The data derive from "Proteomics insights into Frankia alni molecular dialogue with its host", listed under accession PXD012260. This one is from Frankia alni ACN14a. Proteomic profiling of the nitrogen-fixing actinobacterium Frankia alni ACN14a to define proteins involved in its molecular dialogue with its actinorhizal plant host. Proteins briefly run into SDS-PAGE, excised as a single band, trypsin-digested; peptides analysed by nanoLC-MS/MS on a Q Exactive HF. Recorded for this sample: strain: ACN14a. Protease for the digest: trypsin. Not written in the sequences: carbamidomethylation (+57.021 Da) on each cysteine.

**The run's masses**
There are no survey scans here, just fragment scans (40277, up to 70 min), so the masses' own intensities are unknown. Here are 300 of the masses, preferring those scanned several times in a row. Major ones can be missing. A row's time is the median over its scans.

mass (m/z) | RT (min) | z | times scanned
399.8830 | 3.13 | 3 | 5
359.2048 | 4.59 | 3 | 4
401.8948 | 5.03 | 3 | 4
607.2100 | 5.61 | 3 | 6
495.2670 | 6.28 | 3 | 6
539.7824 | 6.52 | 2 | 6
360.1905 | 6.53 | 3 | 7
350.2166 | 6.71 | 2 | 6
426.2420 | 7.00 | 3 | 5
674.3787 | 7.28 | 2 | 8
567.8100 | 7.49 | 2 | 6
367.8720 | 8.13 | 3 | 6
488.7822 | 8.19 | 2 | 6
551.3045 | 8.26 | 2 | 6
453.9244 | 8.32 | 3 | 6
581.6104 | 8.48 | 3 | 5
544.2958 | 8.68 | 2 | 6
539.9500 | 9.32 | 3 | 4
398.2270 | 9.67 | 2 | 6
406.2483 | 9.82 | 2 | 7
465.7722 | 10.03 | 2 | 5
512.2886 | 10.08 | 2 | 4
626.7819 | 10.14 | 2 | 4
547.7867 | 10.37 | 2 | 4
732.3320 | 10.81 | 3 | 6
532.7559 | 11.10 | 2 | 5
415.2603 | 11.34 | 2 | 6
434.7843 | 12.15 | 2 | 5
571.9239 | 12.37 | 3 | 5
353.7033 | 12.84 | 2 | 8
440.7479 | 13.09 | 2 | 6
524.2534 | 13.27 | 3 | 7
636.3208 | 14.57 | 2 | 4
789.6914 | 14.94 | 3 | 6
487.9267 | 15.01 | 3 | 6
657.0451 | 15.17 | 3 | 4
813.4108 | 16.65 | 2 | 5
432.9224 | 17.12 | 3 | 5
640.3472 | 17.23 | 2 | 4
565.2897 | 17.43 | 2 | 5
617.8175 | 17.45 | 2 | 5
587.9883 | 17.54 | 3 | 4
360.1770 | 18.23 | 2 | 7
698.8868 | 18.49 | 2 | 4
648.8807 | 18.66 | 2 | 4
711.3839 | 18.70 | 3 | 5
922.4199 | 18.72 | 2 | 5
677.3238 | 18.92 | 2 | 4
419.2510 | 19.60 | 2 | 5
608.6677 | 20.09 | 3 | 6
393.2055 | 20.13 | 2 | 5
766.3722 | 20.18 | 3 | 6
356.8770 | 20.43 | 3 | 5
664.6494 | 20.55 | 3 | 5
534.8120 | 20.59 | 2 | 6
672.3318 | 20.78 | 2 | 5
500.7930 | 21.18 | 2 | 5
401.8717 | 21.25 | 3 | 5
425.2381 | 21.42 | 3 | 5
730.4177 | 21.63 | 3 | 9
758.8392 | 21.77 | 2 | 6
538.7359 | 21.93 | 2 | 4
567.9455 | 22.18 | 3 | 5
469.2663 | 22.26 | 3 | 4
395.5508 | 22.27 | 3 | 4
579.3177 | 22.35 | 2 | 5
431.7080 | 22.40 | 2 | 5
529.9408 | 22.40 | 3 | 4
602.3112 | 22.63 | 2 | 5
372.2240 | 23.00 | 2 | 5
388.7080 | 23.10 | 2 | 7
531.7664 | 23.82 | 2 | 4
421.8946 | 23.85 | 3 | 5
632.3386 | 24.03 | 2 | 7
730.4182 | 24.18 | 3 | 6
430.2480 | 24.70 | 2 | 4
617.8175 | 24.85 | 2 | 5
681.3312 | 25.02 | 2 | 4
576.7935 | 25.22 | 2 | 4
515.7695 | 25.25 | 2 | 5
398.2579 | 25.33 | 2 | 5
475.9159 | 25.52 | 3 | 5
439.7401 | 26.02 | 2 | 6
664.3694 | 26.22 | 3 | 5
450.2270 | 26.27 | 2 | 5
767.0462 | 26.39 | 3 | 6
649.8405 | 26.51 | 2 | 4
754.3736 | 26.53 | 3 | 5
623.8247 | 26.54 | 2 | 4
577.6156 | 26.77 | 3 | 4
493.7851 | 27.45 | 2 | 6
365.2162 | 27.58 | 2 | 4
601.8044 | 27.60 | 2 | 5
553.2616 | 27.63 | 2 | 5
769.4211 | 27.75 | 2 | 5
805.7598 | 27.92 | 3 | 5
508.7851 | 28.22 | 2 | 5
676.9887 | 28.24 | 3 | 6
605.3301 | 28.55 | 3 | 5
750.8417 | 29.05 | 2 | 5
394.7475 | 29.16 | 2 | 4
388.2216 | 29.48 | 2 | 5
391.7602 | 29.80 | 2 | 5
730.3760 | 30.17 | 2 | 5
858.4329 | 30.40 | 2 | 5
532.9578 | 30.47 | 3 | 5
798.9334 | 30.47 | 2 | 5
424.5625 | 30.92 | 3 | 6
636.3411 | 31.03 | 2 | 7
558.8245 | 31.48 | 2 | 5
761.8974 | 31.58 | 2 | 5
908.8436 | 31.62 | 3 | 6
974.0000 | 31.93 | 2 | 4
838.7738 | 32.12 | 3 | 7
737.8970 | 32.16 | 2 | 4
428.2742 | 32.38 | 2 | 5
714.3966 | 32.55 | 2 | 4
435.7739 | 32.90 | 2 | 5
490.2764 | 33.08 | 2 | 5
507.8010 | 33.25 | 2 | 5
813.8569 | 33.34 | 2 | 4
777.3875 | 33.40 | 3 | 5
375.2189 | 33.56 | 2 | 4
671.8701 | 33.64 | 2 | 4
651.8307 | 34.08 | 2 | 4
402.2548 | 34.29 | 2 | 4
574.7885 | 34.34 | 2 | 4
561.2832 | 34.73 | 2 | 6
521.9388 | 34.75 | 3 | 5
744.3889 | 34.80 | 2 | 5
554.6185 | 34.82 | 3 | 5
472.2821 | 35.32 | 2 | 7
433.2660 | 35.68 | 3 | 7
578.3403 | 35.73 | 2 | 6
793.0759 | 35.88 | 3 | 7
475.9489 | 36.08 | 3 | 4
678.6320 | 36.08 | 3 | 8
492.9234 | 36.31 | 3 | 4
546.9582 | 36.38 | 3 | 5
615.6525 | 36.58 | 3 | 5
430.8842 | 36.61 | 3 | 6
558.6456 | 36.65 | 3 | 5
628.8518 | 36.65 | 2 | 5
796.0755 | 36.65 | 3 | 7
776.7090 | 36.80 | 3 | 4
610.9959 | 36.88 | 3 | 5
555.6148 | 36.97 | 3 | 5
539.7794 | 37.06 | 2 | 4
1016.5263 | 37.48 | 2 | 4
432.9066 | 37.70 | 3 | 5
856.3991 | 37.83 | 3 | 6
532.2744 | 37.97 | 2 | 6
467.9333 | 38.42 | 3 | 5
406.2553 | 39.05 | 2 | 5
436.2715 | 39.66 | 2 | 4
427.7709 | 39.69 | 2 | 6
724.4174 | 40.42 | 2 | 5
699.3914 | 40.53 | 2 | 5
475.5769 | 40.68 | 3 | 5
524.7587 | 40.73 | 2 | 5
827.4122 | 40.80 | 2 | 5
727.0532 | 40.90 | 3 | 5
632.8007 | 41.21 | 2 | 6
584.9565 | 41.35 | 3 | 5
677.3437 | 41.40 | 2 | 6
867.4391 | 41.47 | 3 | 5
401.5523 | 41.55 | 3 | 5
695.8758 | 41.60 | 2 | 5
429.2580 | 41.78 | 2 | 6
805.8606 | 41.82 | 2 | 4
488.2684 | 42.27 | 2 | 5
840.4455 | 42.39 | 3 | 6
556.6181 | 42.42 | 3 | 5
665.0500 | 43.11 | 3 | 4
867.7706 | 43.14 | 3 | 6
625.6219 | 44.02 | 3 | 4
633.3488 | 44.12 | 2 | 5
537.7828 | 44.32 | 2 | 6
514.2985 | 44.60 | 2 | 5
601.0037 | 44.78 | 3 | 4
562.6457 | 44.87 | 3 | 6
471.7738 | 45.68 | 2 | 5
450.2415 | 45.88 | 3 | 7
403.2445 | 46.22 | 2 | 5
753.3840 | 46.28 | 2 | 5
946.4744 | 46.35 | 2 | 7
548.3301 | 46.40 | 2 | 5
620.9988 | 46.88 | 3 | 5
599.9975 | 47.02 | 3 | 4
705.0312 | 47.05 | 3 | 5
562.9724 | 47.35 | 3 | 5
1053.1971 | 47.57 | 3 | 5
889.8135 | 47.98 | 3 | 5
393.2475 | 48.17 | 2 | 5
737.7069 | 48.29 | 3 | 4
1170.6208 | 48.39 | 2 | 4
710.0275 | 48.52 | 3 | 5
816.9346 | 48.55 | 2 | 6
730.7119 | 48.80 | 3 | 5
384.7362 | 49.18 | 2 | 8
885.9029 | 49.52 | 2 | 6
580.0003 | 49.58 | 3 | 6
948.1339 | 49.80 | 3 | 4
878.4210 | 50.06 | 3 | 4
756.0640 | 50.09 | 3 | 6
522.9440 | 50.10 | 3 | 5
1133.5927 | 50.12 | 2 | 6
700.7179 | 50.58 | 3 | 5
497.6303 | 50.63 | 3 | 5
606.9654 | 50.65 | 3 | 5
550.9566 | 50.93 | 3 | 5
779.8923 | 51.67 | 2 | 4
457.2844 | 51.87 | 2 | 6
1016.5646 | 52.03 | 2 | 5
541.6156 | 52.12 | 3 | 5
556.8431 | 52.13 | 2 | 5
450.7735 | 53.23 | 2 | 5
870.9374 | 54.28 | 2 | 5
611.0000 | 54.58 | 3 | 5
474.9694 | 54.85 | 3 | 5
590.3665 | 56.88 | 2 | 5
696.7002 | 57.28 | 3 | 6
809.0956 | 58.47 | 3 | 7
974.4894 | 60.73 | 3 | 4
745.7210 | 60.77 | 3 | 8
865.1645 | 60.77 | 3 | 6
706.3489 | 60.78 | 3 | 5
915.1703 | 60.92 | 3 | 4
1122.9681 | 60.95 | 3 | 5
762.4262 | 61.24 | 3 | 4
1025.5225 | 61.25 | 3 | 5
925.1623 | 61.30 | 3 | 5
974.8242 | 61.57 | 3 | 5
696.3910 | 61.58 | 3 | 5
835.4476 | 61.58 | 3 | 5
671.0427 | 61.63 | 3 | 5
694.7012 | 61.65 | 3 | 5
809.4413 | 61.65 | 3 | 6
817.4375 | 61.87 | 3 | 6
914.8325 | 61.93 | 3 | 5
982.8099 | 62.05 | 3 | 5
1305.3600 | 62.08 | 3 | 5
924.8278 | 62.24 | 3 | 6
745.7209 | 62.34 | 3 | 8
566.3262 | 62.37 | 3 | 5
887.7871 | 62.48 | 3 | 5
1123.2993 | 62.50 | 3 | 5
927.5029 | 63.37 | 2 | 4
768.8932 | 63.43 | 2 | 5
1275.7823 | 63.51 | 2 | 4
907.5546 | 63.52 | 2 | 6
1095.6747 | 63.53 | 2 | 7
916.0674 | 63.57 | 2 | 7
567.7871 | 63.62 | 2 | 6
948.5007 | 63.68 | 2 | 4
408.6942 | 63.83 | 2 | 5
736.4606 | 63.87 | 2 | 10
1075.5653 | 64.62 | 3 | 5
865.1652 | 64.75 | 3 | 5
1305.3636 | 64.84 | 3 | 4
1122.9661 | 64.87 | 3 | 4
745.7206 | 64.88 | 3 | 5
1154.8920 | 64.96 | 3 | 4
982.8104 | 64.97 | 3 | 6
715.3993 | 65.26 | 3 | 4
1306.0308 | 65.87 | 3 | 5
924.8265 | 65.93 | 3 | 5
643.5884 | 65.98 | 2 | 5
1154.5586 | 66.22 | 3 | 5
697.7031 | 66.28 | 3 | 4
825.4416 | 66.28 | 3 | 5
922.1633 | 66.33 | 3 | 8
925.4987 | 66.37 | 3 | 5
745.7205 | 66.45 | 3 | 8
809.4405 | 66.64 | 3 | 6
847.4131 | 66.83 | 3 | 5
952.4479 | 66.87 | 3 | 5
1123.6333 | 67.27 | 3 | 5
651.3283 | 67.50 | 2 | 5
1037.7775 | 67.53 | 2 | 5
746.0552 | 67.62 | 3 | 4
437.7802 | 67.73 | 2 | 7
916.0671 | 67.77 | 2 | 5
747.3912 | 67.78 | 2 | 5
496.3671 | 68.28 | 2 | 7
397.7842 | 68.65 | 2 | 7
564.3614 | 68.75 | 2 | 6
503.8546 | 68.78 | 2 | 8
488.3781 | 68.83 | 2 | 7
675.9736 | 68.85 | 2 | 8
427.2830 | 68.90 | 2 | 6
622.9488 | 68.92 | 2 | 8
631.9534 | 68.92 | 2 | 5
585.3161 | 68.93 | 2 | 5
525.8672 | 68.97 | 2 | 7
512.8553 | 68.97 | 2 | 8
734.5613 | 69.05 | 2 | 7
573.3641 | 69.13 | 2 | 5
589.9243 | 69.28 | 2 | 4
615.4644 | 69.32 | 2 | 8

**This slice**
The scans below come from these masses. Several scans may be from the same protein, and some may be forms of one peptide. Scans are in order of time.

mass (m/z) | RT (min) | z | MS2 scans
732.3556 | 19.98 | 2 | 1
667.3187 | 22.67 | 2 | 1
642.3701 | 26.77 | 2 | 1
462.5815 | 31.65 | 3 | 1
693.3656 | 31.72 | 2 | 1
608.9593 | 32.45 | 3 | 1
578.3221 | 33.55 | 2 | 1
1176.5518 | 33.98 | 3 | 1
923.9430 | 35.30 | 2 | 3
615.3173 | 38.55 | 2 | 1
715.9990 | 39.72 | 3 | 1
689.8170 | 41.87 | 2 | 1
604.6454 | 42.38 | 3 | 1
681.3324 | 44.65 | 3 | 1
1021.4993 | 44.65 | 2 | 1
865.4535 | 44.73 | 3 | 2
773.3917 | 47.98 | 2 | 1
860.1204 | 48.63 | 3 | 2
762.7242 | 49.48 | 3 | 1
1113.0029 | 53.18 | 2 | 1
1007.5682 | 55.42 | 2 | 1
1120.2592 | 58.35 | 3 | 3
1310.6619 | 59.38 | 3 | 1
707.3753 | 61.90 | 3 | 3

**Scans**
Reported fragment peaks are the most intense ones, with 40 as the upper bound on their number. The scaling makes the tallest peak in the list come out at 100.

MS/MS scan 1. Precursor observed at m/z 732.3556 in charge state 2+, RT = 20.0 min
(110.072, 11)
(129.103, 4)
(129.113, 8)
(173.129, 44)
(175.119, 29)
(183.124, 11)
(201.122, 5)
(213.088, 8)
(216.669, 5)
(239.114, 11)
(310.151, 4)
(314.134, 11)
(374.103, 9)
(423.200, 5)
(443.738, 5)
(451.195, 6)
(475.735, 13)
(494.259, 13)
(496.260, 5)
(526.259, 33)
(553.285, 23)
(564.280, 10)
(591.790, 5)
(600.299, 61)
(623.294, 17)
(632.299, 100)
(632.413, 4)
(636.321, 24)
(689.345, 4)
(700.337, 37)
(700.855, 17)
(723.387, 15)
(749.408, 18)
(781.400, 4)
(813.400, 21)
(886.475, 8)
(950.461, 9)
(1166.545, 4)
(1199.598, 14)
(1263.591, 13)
Assignments:
y1 175.119
y4 496.260
y5 553.285
y7 813.400
y8 950.461
y8^2 475.735
y9^2 526.259
y10 1166.545
y11 1263.591
y11^2 632.299
b2 201.122
y6-CH4SO 636.321
y7-CH4SO 749.408
y8-CH4SO^2 443.738
y9-CH4SO^2 494.259
y11-CH4SO 1199.598
y11-CH4SO^2 600.299
y11-H2O^2 623.294
a2 173.129
internal PD 213.088
internal TH 239.114
internal PDT 314.134
internal PDTH 451.195
internal PDTHL 564.280
immonium H 110.072
immonium R 129.113
ID: SLPDTHLM[Oxidation]GPSHR
Confidence: 99%
From: Aldehyde dehydrogenase (FRAAL3552, Q0RJW5)

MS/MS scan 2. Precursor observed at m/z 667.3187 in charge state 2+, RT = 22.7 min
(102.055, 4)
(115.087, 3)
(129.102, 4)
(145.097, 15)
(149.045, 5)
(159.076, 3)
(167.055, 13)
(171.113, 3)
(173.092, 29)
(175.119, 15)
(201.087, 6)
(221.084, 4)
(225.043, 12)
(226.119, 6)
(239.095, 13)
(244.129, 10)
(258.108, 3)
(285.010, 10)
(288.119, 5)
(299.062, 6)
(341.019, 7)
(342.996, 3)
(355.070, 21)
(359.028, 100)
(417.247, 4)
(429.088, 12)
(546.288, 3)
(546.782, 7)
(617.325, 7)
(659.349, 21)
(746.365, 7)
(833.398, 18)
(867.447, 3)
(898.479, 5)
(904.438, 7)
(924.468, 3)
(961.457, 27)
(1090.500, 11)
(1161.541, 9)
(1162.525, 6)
Assignments:
y1 175.119
y3 417.247
y4 546.288
y5 617.325
y6 746.365
y7 833.398
y8 904.438
y9 961.457
y10 1090.500
y11 1161.541
b2 173.092
b3 244.129
b3-H2O 226.119
a2 145.097
internal AEG 258.108
internal ASE 288.119
immonium E 102.055
ID: TAAEGASEAELER
Confidence: 90%
From: Ribonuclease E (FRAAL1923, Q0RPG0)

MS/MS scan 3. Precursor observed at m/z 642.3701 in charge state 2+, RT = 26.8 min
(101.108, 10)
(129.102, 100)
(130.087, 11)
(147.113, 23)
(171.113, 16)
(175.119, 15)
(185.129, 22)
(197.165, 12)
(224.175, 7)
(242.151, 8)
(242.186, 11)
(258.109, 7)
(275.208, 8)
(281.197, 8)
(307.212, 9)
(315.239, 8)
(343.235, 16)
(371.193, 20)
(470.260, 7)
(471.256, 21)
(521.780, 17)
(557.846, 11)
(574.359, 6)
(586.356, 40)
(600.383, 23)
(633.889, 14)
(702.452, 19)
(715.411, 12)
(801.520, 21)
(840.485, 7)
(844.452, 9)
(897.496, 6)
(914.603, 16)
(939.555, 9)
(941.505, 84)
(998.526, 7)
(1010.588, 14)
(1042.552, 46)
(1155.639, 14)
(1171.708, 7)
Assignments:
y1 175.119
y6 600.383
y7 715.411
y8 844.452
y9 941.505
y9^2 471.256
y10 1042.552
y10^2 521.780
y11 1155.639
b2 242.186
b3 343.235
b7^2 371.193
b2-H2O 224.175
a1 101.108
a3 315.239
ID: KITPEDGGVIVR
Confidence: 99%
From: Ribonuclease E (FRAAL1923, Q0RPG0)
Likely co-fragmented peptide: IGAELVKEVAKK, charge 2, m/z 642.90; its peaks: y1 147.113, b2 171.113, b3 242.151, y2 275.208, y5 574.359, y6 702.452, y7 801.520, b8 840.485, y8 914.603, b9 939.555, b10 1010.588, y11 1171.708

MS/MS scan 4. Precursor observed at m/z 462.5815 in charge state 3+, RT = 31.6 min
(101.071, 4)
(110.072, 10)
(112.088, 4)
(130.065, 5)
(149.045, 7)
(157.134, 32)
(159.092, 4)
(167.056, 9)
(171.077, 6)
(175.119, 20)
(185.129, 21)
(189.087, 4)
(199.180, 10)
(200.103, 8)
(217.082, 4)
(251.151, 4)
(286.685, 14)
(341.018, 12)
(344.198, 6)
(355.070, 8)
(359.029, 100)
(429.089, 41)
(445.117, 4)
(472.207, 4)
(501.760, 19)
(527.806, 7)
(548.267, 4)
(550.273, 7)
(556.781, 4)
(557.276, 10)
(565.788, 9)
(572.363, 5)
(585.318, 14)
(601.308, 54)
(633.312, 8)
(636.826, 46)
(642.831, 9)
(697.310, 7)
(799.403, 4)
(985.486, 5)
Assignments:
y1 175.119
y4 572.363
y4^2 286.685
y5^2 344.198
y7^2 501.760
y8^2 565.788
y9^2 601.308
y10^2 636.826
b2 185.129
y6-NH3 799.403
y7-NH3 985.486
y8-H2O^2 556.781
y8-NH3^2 557.276
a2 157.134
internal AQ 200.103
immonium Q 101.071
immonium R-NH3 112.088
immonium W 159.092
ID: LAAQWEDIQRR
Confidence: 99%
From: Ribonuclease E (FRAAL1923, Q0RPG0)

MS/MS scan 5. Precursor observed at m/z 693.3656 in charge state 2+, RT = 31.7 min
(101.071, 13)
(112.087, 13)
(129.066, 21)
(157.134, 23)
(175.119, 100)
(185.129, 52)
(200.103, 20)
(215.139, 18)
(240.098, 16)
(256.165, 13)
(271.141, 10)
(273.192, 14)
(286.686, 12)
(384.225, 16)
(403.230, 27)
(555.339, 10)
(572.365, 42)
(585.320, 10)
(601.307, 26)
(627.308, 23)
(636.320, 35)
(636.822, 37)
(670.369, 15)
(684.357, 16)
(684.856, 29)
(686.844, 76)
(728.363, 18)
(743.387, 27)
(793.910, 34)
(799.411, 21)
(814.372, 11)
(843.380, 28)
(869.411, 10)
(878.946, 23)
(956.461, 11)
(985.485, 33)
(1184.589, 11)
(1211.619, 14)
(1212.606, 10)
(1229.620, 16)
Same neutral mass as scan 4, at another charge and at about the same time. Recurring here: that scan's b2, y1, y4, y9^2 and y10^2.
Assignments:
y1 175.119
y4 572.365
y9^2 601.307
y10^2 636.822
b2 185.129
b3 256.165
b4 384.225
b7 814.372
b10 1211.619
y4-NH3 555.339
y5-NH3 670.369
y6-NH3 799.411
y7-NH3 985.485
y9-NH3 1184.589
a2 157.134
precursor-H2O^2 684.357
precursor-NH3^2 684.856
internal AQ 200.103
internal AAQ 271.141
immonium Q 101.071
immonium R-NH3 112.087
ID: LAAQWEDIQRR
Confidence: 99%
From: Ribonuclease E (FRAAL1923, Q0RPG0)

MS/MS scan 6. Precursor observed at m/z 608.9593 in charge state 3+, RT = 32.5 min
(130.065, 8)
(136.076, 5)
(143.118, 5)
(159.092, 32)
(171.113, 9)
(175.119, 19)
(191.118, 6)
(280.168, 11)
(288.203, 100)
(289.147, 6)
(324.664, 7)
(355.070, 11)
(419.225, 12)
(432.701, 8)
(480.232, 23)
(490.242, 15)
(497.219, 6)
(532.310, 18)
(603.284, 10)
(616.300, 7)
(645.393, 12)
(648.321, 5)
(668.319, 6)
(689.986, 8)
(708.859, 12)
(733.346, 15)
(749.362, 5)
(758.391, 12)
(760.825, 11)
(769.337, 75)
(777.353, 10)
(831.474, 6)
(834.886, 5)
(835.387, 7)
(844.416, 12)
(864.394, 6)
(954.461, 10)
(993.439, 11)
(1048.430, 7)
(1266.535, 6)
Assignments:
y1 175.119
y2 288.203
y4^2 280.168
y11^2 668.319
y14^2 834.886
b4 490.242
b7 777.353
b11 1266.535
b13^2 769.337
b13-NH3^2 760.825
a7 749.362
precursor-NH3^3 603.284
immonium W 159.092
y14^2 13C 835.387
ID: RAFDESAWSTDRDLR
Confidence: 90%
From: Aldehyde dehydrogenase (FRAAL3552, Q0RJW5)

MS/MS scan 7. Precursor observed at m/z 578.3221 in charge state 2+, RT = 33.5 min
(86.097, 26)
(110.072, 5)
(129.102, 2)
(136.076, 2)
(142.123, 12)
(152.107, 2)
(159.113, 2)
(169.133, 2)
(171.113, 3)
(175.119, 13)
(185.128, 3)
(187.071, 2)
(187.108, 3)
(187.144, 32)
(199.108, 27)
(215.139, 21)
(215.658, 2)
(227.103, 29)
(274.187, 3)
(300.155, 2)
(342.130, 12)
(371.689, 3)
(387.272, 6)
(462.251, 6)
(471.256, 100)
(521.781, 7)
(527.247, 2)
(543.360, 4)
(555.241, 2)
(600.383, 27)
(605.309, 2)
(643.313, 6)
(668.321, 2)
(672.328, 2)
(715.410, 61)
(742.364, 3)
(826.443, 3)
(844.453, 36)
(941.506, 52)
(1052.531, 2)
Against scan 3, this peptide measures about 128.10 Da lighter. The peaks in common include that scan's y1, y6, y7, y8, y9, y9^2 and y10^2. Shifted by that mass: scan 3's b3 to 215.139 (b2 here).
Assignments:
y1 175.119
y2 274.187
y3 387.272
y5 543.360
y6 600.383
y7 715.410
y8 844.453
y9 941.506
y9^2 471.256
y10^2 521.781
b2 215.139
y8-H2O 826.443
y9-H2O^2 462.251
a2 187.144
internal TP-CO 171.113
internal TP 199.108
internal PE 227.103
internal PED 342.130
internal PEDGGV 555.241
immonium L/I 86.097
ID: ITPEDGGVIVR
Confidence: 99%
From: Ribonuclease E (FRAAL1923, Q0RPG0)

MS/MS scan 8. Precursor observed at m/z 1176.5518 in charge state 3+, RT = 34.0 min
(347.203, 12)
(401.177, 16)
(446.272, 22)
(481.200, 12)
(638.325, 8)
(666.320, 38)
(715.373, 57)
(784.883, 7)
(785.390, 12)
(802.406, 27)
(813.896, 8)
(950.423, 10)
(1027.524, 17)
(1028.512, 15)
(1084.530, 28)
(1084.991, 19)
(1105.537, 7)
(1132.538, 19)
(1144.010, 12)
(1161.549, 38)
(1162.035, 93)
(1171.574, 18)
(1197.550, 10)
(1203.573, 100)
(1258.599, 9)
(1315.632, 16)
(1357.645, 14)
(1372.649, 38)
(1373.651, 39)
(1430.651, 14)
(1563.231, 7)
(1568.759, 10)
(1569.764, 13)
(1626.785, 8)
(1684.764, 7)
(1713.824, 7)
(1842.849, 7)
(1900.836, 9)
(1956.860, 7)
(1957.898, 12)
Assignments: none
ID: no confident match

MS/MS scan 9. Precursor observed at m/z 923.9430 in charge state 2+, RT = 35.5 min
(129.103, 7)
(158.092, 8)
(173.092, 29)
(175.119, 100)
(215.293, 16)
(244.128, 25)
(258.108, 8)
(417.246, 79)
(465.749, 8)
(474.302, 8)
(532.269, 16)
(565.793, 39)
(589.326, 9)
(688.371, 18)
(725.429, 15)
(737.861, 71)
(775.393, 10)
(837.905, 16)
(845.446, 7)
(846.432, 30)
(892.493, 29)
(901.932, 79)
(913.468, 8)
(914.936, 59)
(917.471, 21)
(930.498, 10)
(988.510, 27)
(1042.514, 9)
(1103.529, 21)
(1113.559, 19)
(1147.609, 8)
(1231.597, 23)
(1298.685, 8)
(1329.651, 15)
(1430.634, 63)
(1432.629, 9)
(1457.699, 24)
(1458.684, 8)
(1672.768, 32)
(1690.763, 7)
Relative to scan 2, the neutral mass is about 513.25 Da heavier. Recurring here: scan 2's b2, b3, y1 and y3.
Assignments:
y1 175.119
y3 417.246
y4 532.269
y5 688.371
y7 930.498
y9^2 565.793
y13^2 737.861
y15^2 837.905
b2 173.092
b3 244.128
b14 1430.634
b16 1672.768
y1-NH3 158.092
y7-NH3 913.468
y8-NH3 1042.514
y9-NH3 1113.559
y13-NH3 1457.699
precursor-H2O^2 914.936
internal AEG 258.108
ID: TAAEGASEAELERDIER
Confidence: 99%
From: Ribonuclease E (FRAAL1923, Q0RPG0)

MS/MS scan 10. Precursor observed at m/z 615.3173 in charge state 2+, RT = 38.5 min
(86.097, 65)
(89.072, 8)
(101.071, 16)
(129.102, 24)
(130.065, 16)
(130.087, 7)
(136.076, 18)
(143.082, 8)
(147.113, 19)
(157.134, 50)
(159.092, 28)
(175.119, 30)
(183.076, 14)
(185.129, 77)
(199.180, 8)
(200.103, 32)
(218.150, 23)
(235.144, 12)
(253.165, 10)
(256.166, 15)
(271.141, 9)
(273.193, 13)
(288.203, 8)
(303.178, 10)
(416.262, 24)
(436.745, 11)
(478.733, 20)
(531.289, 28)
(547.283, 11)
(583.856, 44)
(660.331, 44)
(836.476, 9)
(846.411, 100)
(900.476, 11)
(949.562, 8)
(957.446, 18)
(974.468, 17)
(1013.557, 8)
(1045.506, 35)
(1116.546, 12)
Compared with scan 5, the neutral mass is about 156.10 Da lighter. Shared peaks include that scan's b2, b3 and y1. Shifted by that mass: scan 5's y4 to 416.262 (y3 here).
Assignments:
y1 175.119
y2 303.178
y3 416.262
y4 531.289
y5 660.331
y6 846.411
y7 974.468
y8 1045.506
y9 1116.546
b2 185.129
b3 256.166
y7-NH3 957.446
y7-H2O^2 478.733
a2 157.134
internal AA 143.082
internal AQ 200.103
internal AAQ 271.141
immonium L/I 86.097
immonium Q 101.071
immonium W 159.092
ID: LAAQWEDIQR
Confidence: 99%
From: Ribonuclease E (FRAAL1923, Q0RPG0)

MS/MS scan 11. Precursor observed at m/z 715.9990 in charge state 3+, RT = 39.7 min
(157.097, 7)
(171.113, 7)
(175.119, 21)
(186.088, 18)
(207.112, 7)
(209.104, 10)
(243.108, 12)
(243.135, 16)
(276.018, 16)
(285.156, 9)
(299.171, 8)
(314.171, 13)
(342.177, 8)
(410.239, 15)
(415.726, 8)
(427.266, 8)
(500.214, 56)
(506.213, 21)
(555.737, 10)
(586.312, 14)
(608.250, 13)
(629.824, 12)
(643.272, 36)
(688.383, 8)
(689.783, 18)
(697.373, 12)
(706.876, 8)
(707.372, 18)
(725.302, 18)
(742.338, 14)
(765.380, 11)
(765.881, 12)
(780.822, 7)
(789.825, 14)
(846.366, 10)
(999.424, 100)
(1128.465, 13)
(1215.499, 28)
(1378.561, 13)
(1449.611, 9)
Assignments:
y1 175.119
y4 506.213
y5 643.272
y6 742.338
y8 999.424
y8^2 500.214
y9 1128.465
y10 1215.499
y10^2 608.250
y11 1378.561
y11^2 689.783
y12 1449.611
y12^2 725.302
y13^2 789.825
y14^2 846.366
b2 157.097
b3 285.156
b4 342.177
y9-H2O^2 555.737
y13-H2O^2 780.822
internal GL 171.113
internal GQ 186.088
internal GQG 243.108
internal LE 243.135
internal QGL 299.171
internal LEA 314.171
ID: VGQGLLEAYSEPCVHCNGR
Confidence: 99%
From: Ribonuclease E (FRAAL1923, Q0RPG0)

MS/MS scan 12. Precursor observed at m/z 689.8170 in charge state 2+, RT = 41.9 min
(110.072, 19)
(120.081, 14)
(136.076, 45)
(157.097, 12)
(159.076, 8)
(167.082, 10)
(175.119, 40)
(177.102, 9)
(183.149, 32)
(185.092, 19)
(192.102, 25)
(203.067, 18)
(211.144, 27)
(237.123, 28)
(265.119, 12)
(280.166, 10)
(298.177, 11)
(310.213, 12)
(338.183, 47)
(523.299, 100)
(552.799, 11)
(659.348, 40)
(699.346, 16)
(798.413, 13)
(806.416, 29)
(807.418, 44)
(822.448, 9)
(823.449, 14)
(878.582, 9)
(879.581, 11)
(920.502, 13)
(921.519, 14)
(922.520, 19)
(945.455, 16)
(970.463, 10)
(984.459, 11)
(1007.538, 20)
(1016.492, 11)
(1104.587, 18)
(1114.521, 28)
Assignments:
y1 175.119
y2 338.183
y5 699.346
y6 798.413
y8 970.463
y10 1114.521
b2 265.119
a2 237.123
immonium F 120.081
immonium Y 136.076
ID: YTGSGDVFVDYR
Confidence: 99%
From: Ribonuclease E (FRAAL1923, Q0RPG0)

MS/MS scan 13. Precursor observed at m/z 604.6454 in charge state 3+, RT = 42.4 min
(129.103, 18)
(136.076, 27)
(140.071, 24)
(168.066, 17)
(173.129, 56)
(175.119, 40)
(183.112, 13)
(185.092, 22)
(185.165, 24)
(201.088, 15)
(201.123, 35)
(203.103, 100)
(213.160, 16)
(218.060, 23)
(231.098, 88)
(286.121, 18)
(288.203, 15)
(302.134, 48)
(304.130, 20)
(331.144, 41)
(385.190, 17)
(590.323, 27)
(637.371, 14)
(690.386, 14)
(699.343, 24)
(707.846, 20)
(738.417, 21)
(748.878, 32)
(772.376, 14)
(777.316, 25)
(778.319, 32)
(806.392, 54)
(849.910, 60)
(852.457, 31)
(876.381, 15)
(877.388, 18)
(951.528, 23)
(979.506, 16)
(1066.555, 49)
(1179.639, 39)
Assignments:
y6 637.371
y7 738.417
y8 852.457
y9 951.528
y10 1066.555
y11 1179.639
y11^2 590.323
y13^2 690.386
b2 231.098
b3 302.134
y1-H2O 129.103
a2 203.103
ID: TEAMTVIDVNTGKFTGK
Confidence: 99%
From: Ribonuclease E (FRAAL1923, Q0RPG0)

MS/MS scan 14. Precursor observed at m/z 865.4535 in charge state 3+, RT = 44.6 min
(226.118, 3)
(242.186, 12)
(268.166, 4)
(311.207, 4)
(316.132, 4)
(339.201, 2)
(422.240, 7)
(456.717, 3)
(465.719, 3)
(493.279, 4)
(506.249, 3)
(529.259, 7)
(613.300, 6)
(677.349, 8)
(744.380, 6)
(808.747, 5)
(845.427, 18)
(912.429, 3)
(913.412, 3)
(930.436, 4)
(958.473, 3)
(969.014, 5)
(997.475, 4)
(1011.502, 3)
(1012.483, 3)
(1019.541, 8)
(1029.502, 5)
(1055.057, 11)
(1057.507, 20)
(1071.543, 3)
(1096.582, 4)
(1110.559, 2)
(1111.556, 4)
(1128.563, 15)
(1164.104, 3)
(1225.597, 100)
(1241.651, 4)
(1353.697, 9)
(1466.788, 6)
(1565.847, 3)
Assignments:
y6 744.380
y7 845.427
y9 1057.507
y9^2 529.259
y11 1225.597
y11^2 613.300
y12 1353.697
y12^2 677.349
y14 1565.847
y18^2 969.014
y19^2 1019.541
y20^2 1055.057
y22^2 1164.104
y23^3 808.747
b3 268.166
b4 339.201
b10 930.436
b11 1029.502
b12 1128.563
b13 1241.651
b15 1466.788
b5-CH4SO 422.240
b6-CH4SO 493.279
b10-H2O 912.429
b10-NH3 913.412
b11-H2O 1011.502
b11-NH3 1012.483
b12-H2O 1110.559
b12-NH3 1111.556
a4 311.207
internal GPA 226.118
internal LK 242.186
internal PAM[Oxidation] 316.132
ID: LGPAM[Oxidation]ATGNTVVLKPAPDTPWNATR
Confidence: 99%
From: Aldehyde dehydrogenase (FRAAL3552, Q0RJW5)

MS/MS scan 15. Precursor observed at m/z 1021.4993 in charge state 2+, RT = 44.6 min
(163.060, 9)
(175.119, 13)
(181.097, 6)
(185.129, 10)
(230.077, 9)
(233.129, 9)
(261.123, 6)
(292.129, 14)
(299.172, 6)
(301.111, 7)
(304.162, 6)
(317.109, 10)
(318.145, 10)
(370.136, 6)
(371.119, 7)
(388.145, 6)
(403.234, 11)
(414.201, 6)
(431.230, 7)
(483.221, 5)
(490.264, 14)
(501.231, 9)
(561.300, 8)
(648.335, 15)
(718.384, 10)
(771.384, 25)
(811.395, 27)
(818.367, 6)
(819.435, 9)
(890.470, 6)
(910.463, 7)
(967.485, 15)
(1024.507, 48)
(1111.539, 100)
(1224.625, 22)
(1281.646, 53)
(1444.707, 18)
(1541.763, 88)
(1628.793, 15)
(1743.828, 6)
Assignments:
y1 175.119
y2 304.162
y3 403.234
y4 490.264
y5 561.300
y6 648.335
y7 811.395
y8 910.463
y9 967.485
y10 1024.507
y11 1111.539
y12 1224.625
y13 1281.646
y14 1444.707
y15 1541.763
y15^2 771.384
y16 1628.793
y17 1743.828
b2 185.129
b3 299.172
b4 414.201
b5 501.231
b8 818.367
b5-H2O 483.221
internal ND 230.077
internal PY-CO 233.129
internal PY 261.123
internal NDS 317.109
internal PYG 318.145
internal ANDS 388.145
internal PYGL 431.230
ID: IANDSPYGLSGGVYSASVER
Confidence: 99%
From: Aldehyde dehydrogenase (FRAAL3552, Q0RJW5)

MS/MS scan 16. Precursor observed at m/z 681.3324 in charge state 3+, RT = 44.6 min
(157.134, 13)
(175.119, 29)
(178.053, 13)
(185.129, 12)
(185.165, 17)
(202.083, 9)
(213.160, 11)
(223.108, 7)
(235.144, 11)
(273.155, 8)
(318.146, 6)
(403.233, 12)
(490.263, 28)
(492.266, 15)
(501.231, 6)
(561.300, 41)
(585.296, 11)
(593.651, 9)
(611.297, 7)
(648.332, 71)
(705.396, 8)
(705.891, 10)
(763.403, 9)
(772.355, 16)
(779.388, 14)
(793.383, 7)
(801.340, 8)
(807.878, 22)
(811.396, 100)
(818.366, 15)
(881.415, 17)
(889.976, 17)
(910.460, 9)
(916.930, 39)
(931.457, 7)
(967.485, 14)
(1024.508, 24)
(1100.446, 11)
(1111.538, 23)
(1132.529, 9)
Same neutral mass as scan 15, at another charge and at about the same time. Shared peaks include scan 15's y4, y5, y6, y7, y8, y9, y10 and y11.
Assignments:
y1 175.119
y3 403.233
y4 490.263
y5 561.300
y6 648.332
y7 811.396
y8 910.460
y9 967.485
y10 1024.508
y11 1111.538
b2 185.129
b5 501.231
b8 818.366
b9 931.457
b12 1132.529
y7-H2O 793.383
b8-NH3 801.340
a2 157.134
internal SGG 202.083
internal PYG 318.146
ID: IANDSPYGLSGGVYSASVER
Confidence: 99%
From: Aldehyde dehydrogenase (FRAAL3552, Q0RJW5)

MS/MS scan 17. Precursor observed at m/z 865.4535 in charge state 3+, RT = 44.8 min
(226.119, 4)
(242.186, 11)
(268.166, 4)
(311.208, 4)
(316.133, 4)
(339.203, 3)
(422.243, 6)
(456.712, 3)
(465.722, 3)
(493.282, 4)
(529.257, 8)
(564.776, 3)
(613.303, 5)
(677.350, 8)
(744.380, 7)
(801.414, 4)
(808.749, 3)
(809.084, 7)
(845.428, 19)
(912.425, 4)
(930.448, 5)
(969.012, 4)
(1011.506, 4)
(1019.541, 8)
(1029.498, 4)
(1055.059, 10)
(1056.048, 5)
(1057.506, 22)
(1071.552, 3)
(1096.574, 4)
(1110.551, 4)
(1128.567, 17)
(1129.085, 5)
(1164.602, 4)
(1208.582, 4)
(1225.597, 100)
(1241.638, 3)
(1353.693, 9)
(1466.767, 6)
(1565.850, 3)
Same precursor as scan 14 and at about the same time. Shared peaks include scan 14's y11^2, y12, y12^2, y14, y18^2, y19^2, y20^2 and y23^3.
Assignments:
y6 744.380
y7 845.428
y9 1057.506
y9^2 529.257
y10^2 564.776
y11 1225.597
y11^2 613.303
y12 1353.693
y12^2 677.350
y13 1466.767
y14 1565.850
y18^2 969.012
y19^2 1019.541
y20^2 1055.059
y23^3 808.749
b3 268.166
b4 339.203
b11 1029.498
b12 1128.567
b5-CH4SO 422.243
b10-H2O 912.425
a4 311.208
internal GPA 226.119
internal LK 242.186
internal PAM[Oxidation] 316.133
y23^3 13C 809.084
ID: LGPAM[Oxidation]ATGNTVVLKPAPDTPWNATR
Confidence: 99%
From: Aldehyde dehydrogenase (FRAAL3552, Q0RJW5)

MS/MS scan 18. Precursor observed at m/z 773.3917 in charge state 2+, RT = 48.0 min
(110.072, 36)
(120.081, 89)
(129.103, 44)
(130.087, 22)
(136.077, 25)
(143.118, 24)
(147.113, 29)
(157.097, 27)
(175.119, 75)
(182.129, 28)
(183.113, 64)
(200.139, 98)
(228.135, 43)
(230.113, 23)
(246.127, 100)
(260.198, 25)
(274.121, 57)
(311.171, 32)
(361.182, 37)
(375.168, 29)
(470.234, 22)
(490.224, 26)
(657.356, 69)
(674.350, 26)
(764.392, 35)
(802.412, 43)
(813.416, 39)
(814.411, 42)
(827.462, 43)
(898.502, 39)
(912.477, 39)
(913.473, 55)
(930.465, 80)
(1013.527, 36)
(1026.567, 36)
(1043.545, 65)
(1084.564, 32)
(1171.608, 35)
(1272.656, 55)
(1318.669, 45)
Assignments:
y1 175.119
y3 361.182
y4 490.224
y6 674.350
y7 802.412
y8 930.465
y9 1043.545
y10 1171.608
y11 1272.656
b2 274.121
b3 375.168
a2 246.127
precursor-H2O^2 764.392
ID: CLTQLQQALEGER
Confidence: 99%
From: Aldehyde dehydrogenase (FRAAL3552, Q0RJW5)

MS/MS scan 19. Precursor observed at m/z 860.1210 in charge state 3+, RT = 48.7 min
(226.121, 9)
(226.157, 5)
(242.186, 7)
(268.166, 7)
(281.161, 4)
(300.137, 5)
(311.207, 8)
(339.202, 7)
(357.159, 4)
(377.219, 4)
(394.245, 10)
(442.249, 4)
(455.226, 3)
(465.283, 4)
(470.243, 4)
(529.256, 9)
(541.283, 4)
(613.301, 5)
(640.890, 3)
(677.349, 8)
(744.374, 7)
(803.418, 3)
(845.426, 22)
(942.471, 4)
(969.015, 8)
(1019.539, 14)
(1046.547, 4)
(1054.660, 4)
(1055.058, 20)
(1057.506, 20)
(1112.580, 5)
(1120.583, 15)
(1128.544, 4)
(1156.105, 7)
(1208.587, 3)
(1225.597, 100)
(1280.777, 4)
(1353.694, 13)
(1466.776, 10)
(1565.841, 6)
Against scan 14, this peptide measures about 16.00 Da lighter. The peaks in common include scan 14's y11, y11^2, y12, y12^2, y14, y18^2, y19^2 and y20^2. Moved by the same mass, divided by the ion's charge: scan 14's b12 to 1112.580, y22^2 to 1156.105, y23^3 to 803.418.
Assignments:
y6 744.374
y7 845.426
y9 1057.506
y9^2 529.256
y10 1128.544
y11 1225.597
y11^2 613.301
y12 1353.694
y12^2 677.349
y13 1466.776
y14 1565.841
y18^2 969.015
y19^2 1019.539
y20^2 1055.058
y21^2 1120.583
y22^2 1156.105
y23^3 803.418
b3 268.166
b4 339.202
b5 470.243
b6 541.283
b12 1112.580
y20-NH3^2 1046.547
a4 311.207
a5 442.249
internal LK 242.186
internal PAM 300.137
internal GPAM 357.159
internal KPAP 394.245
ID: LGPAMATGNTVVLKPAPDTPWNATR
Confidence: 99%
From: Aldehyde dehydrogenase (FRAAL3552, Q0RJW5)

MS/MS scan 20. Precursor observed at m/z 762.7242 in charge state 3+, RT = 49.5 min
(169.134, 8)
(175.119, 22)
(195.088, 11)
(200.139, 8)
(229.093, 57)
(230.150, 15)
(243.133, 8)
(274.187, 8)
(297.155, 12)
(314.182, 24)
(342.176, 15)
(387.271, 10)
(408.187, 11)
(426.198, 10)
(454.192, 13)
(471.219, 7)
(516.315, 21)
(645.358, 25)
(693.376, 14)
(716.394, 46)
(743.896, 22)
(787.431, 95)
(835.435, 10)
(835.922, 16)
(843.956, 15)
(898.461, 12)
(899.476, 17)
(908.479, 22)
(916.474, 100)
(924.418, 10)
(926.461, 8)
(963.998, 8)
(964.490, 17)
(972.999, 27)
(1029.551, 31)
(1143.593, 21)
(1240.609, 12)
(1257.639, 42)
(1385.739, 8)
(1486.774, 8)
Assignments:
y1 175.119
y2 274.187
y3 387.271
y4 516.315
y5 645.358
y6 716.394
y7 787.431
y8 916.474
y9 1029.551
y10 1143.593
y11 1257.639
y12 1385.739
y12^2 693.376
y13 1486.774
y13^2 743.896
y15^2 843.956
y16^2 908.479
y17^2 972.999
b3 229.093
b4 342.176
b5 471.219
y8-H2O 898.461
y11-NH3 1240.609
y15-NH3^2 835.435
y16-H2O^2 899.476
y17-H2O^2 963.998
y17-NH3^2 964.490
b5-NH3 454.192
a4 314.182
internal TK 230.150
internal LE 243.133
ID: GGNLEETVTKNNLEAAEEIVR
Confidence: 99%
From: Ribonuclease E (FRAAL1923, Q0RPG0)

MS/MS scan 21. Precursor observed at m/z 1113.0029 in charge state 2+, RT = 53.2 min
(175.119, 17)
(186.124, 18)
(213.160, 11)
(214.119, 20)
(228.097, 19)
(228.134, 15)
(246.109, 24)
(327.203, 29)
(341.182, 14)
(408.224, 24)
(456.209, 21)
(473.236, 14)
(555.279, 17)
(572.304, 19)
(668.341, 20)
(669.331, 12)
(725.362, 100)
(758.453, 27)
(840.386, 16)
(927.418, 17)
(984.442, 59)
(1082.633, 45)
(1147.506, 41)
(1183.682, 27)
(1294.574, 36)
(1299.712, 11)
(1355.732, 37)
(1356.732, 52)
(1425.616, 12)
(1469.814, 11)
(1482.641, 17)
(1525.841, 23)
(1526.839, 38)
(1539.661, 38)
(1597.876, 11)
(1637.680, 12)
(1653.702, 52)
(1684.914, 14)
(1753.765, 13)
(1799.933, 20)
Assignments:
y4 408.224
y6 668.341
y7 725.362
y8 840.386
y9 927.418
y10 984.442
y11 1147.506
y12 1294.574
y13 1425.616
y14 1482.641
y15 1539.661
y16 1653.702
b3 246.109
b5 473.236
b6 572.304
b3-H2O 228.097
b4-H2O 341.182
b5-NH3 456.209
b6-NH3 555.279
b17-NH3 1637.680
internal NV-CO 186.124
internal NV 214.119
internal IN 228.134
internal INV 327.203
ID: TGSINVNGGMFYGSDGPYGGFK
Confidence: 99%
From: Aldehyde dehydrogenase (FRAAL3552, Q0RJW5)

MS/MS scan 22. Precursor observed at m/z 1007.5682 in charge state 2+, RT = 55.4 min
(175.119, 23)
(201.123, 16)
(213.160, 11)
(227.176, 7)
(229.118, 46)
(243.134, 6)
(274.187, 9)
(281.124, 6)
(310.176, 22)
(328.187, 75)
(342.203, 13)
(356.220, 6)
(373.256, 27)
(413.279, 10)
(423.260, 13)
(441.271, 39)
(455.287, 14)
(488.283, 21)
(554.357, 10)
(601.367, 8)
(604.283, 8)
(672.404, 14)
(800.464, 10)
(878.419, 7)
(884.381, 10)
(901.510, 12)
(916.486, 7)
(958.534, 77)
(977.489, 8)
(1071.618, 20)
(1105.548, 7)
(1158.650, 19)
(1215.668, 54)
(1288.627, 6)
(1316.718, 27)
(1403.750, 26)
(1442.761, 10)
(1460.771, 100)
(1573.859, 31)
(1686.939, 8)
Assignments:
y1 175.119
y2 274.187
y3 373.256
y5 601.367
b13 1316.718
ID: AKKASAPSLLYGEPDLVVR
Confidence: 65%
From: Ribonuclease E (FRAAL1923, Q0RPG0), if the peptide is right

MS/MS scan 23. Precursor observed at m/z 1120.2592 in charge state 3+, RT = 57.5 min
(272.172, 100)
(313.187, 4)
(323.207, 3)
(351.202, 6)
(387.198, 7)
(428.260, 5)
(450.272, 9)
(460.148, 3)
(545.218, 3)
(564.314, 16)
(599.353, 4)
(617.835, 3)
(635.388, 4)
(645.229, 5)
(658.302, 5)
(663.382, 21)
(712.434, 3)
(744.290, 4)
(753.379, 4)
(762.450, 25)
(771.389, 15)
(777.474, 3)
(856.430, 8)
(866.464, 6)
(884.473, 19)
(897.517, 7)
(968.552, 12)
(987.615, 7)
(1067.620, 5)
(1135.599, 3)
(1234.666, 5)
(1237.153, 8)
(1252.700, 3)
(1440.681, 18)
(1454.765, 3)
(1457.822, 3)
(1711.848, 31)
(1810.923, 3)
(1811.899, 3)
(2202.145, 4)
Assignments:
y2 272.172
y3 387.198
y5 599.353
y6 712.434
y8 897.517
y9 968.552
y10 1067.620
y12 1252.700
y14 1454.765
y16 1711.848
y16^2 856.430
y17 1810.923
y24^2 1237.153
b7 771.389
b8 884.473
b11 1135.599
b12 1234.666
b7-H2O 753.379
b8-H2O 866.464
internal VVN 313.187
internal PPGV 351.202
internal PPGVV 450.272
internal PCSD 460.148
internal PPGVVN 564.314
internal PCSDNA 645.229
ID: LIAEQTDIPPGVVNVVPCSDNAVAGQLLVDPR picked at isotope +2
Confidence: 90%
From: Aldehyde dehydrogenase (FRAAL3552, Q0RJW5)

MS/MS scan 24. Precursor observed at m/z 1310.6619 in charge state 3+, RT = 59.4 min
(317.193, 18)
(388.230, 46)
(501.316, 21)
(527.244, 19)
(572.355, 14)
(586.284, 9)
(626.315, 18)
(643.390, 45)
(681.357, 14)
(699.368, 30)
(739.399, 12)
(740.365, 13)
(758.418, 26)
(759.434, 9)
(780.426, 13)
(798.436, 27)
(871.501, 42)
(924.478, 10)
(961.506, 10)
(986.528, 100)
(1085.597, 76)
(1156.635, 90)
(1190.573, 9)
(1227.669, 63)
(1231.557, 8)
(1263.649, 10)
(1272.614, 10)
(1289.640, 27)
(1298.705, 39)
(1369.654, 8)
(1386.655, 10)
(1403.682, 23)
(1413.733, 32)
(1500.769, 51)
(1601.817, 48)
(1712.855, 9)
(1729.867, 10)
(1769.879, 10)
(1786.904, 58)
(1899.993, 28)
Assignments:
y3 317.193
y4 388.230
y5 501.316
y6 572.355
y7 643.390
y8 758.418
y9 871.501
y10 986.528
y11 1085.597
y12 1156.635
y13 1227.669
y14 1298.705
y15 1413.733
y16 1500.769
y17 1601.817
y18 1729.867
y19 1786.904
y20 1899.993
b8 699.368
b9 798.436
b10 961.506
b12 1190.573
b13 1289.640
b14 1403.682
y18-NH3 1712.855
y19-NH3 1769.879
b8-H2O 681.357
b9-H2O 780.426
b13-NH3 1272.614
b14-NH3 1386.655
internal PATEQ 527.244
internal PATEQV 626.315
ID: LVEATGGAVYDNVNPATEQVLGQTSDAAAVDLDAAIAAAR picked at isotope +2
Confidence: 95%
From: Aldehyde dehydrogenase (FRAAL3552, Q0RJW5)

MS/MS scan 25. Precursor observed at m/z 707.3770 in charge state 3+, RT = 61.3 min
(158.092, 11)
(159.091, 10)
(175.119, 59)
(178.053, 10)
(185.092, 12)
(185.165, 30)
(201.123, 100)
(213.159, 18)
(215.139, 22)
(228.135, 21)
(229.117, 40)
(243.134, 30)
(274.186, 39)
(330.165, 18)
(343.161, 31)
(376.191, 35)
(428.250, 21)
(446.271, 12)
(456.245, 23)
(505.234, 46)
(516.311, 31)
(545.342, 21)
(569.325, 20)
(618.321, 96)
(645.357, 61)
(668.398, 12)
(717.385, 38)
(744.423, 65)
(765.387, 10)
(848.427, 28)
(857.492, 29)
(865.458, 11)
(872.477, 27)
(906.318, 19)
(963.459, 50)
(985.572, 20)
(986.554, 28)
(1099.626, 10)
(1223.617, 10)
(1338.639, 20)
Assignments:
y1 175.119
y3 376.191
y4 505.234
y5 618.321
y6 717.385
y7 848.427
y8 963.459
y10 1223.617
y11 1338.639
b2 229.117
b4 343.161
b5 456.245
b6 569.325
b7 668.398
y1-NH3 158.092
a2 201.123
a5 428.250
internal IV-CO 185.165
internal IV 213.159
internal LE-CO 215.139
internal IGG 228.135
internal LE 243.134
internal LES 330.165
ID: DIGGIIVIDFIDMVLESNR picked at isotope +1
Confidence: 99%
From: Ribonuclease E (FRAAL1923, Q0RPG0)

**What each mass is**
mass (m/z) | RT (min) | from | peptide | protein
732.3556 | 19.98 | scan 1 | SLPDTHLM[Oxidation]GPSHR | Aldehyde dehydrogenase (Q0RJW5)
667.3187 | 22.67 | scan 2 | TAAEGASEAELER | Ribonuclease E (Q0RPG0)
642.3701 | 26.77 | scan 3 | KITPEDGGVIVR | Ribonuclease E (Q0RPG0)
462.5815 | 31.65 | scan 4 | LAAQWEDIQRR | Ribonuclease E (Q0RPG0)
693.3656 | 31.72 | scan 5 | LAAQWEDIQRR | Ribonuclease E (Q0RPG0)
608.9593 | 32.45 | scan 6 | RAFDESAWSTDRDLR | Aldehyde dehydrogenase (Q0RJW5)
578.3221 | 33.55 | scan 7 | ITPEDGGVIVR | Ribonuclease E (Q0RPG0)
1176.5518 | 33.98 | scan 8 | unlabelled | -
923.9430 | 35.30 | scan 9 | TAAEGASEAELERDIER | Ribonuclease E (Q0RPG0)
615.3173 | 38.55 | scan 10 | LAAQWEDIQR | Ribonuclease E (Q0RPG0)
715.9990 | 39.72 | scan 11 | VGQGLLEAYSEPCVHCNGR | Ribonuclease E (Q0RPG0)
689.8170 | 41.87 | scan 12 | YTGSGDVFVDYR | Ribonuclease E (Q0RPG0)
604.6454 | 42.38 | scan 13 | TEAMTVIDVNTGKFTGK | Ribonuclease E (Q0RPG0)
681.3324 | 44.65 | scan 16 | IANDSPYGLSGGVYSASVER | Aldehyde dehydrogenase (Q0RJW5)
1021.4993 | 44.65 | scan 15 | IANDSPYGLSGGVYSASVER | Aldehyde dehydrogenase (Q0RJW5)
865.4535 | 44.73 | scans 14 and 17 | LGPAM[Oxidation]ATGNTVVLKPAPDTPWNATR | Aldehyde dehydrogenase (Q0RJW5)
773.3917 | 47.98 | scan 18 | CLTQLQQALEGER | Aldehyde dehydrogenase (Q0RJW5)
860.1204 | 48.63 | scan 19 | LGPAMATGNTVVLKPAPDTPWNATR | Aldehyde dehydrogenase (Q0RJW5)
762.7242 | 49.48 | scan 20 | GGNLEETVTKNNLEAAEEIVR | Ribonuclease E (Q0RPG0)
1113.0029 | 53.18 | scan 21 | TGSINVNGGMFYGSDGPYGGFK | Aldehyde dehydrogenase (Q0RJW5)
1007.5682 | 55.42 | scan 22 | AKKASAPSLLYGEPDLVVR (uncertain) | Ribonuclease E (Q0RPG0), if the peptide is right
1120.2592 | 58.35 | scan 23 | LIAEQTDIPPGVVNVVPCSDNAVAGQLLVDPR picked at isotope +2 | Aldehyde dehydrogenase (Q0RJW5)
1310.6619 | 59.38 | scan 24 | LVEATGGAVYDNVNPATEQVLGQTSDAAAVDLDAAIAAAR picked at isotope +2 | Aldehyde dehydrogenase (Q0RJW5)
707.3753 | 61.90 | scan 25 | DIGGIIVIDFIDMVLESNR picked at isotope +1 | Ribonuclease E (Q0RPG0)

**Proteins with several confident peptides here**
- Scans 1, 6, 14, 15, 16, 17, 18, 19, 21, 23 and 24: 8 peptides of Aldehyde dehydrogenase (FRAAL3552, Q0RJW5). These scans cover residues 26-80, 83-95, 141-153, 180-204, 208-239, 422-441 and 451-472 of its 499 residues.
- Scans 2, 3, 4, 5, 7, 9, 10, 11, 12, 13, 20 and 25: 11 peptides of Ribonuclease E (FRAAL1923, Q0RPG0). These scans cover residues 909-948, 1009-1020, 1046-1083, 1089-1107 and 1143-1161 of its 1373 residues. Scan 22 may belong here too.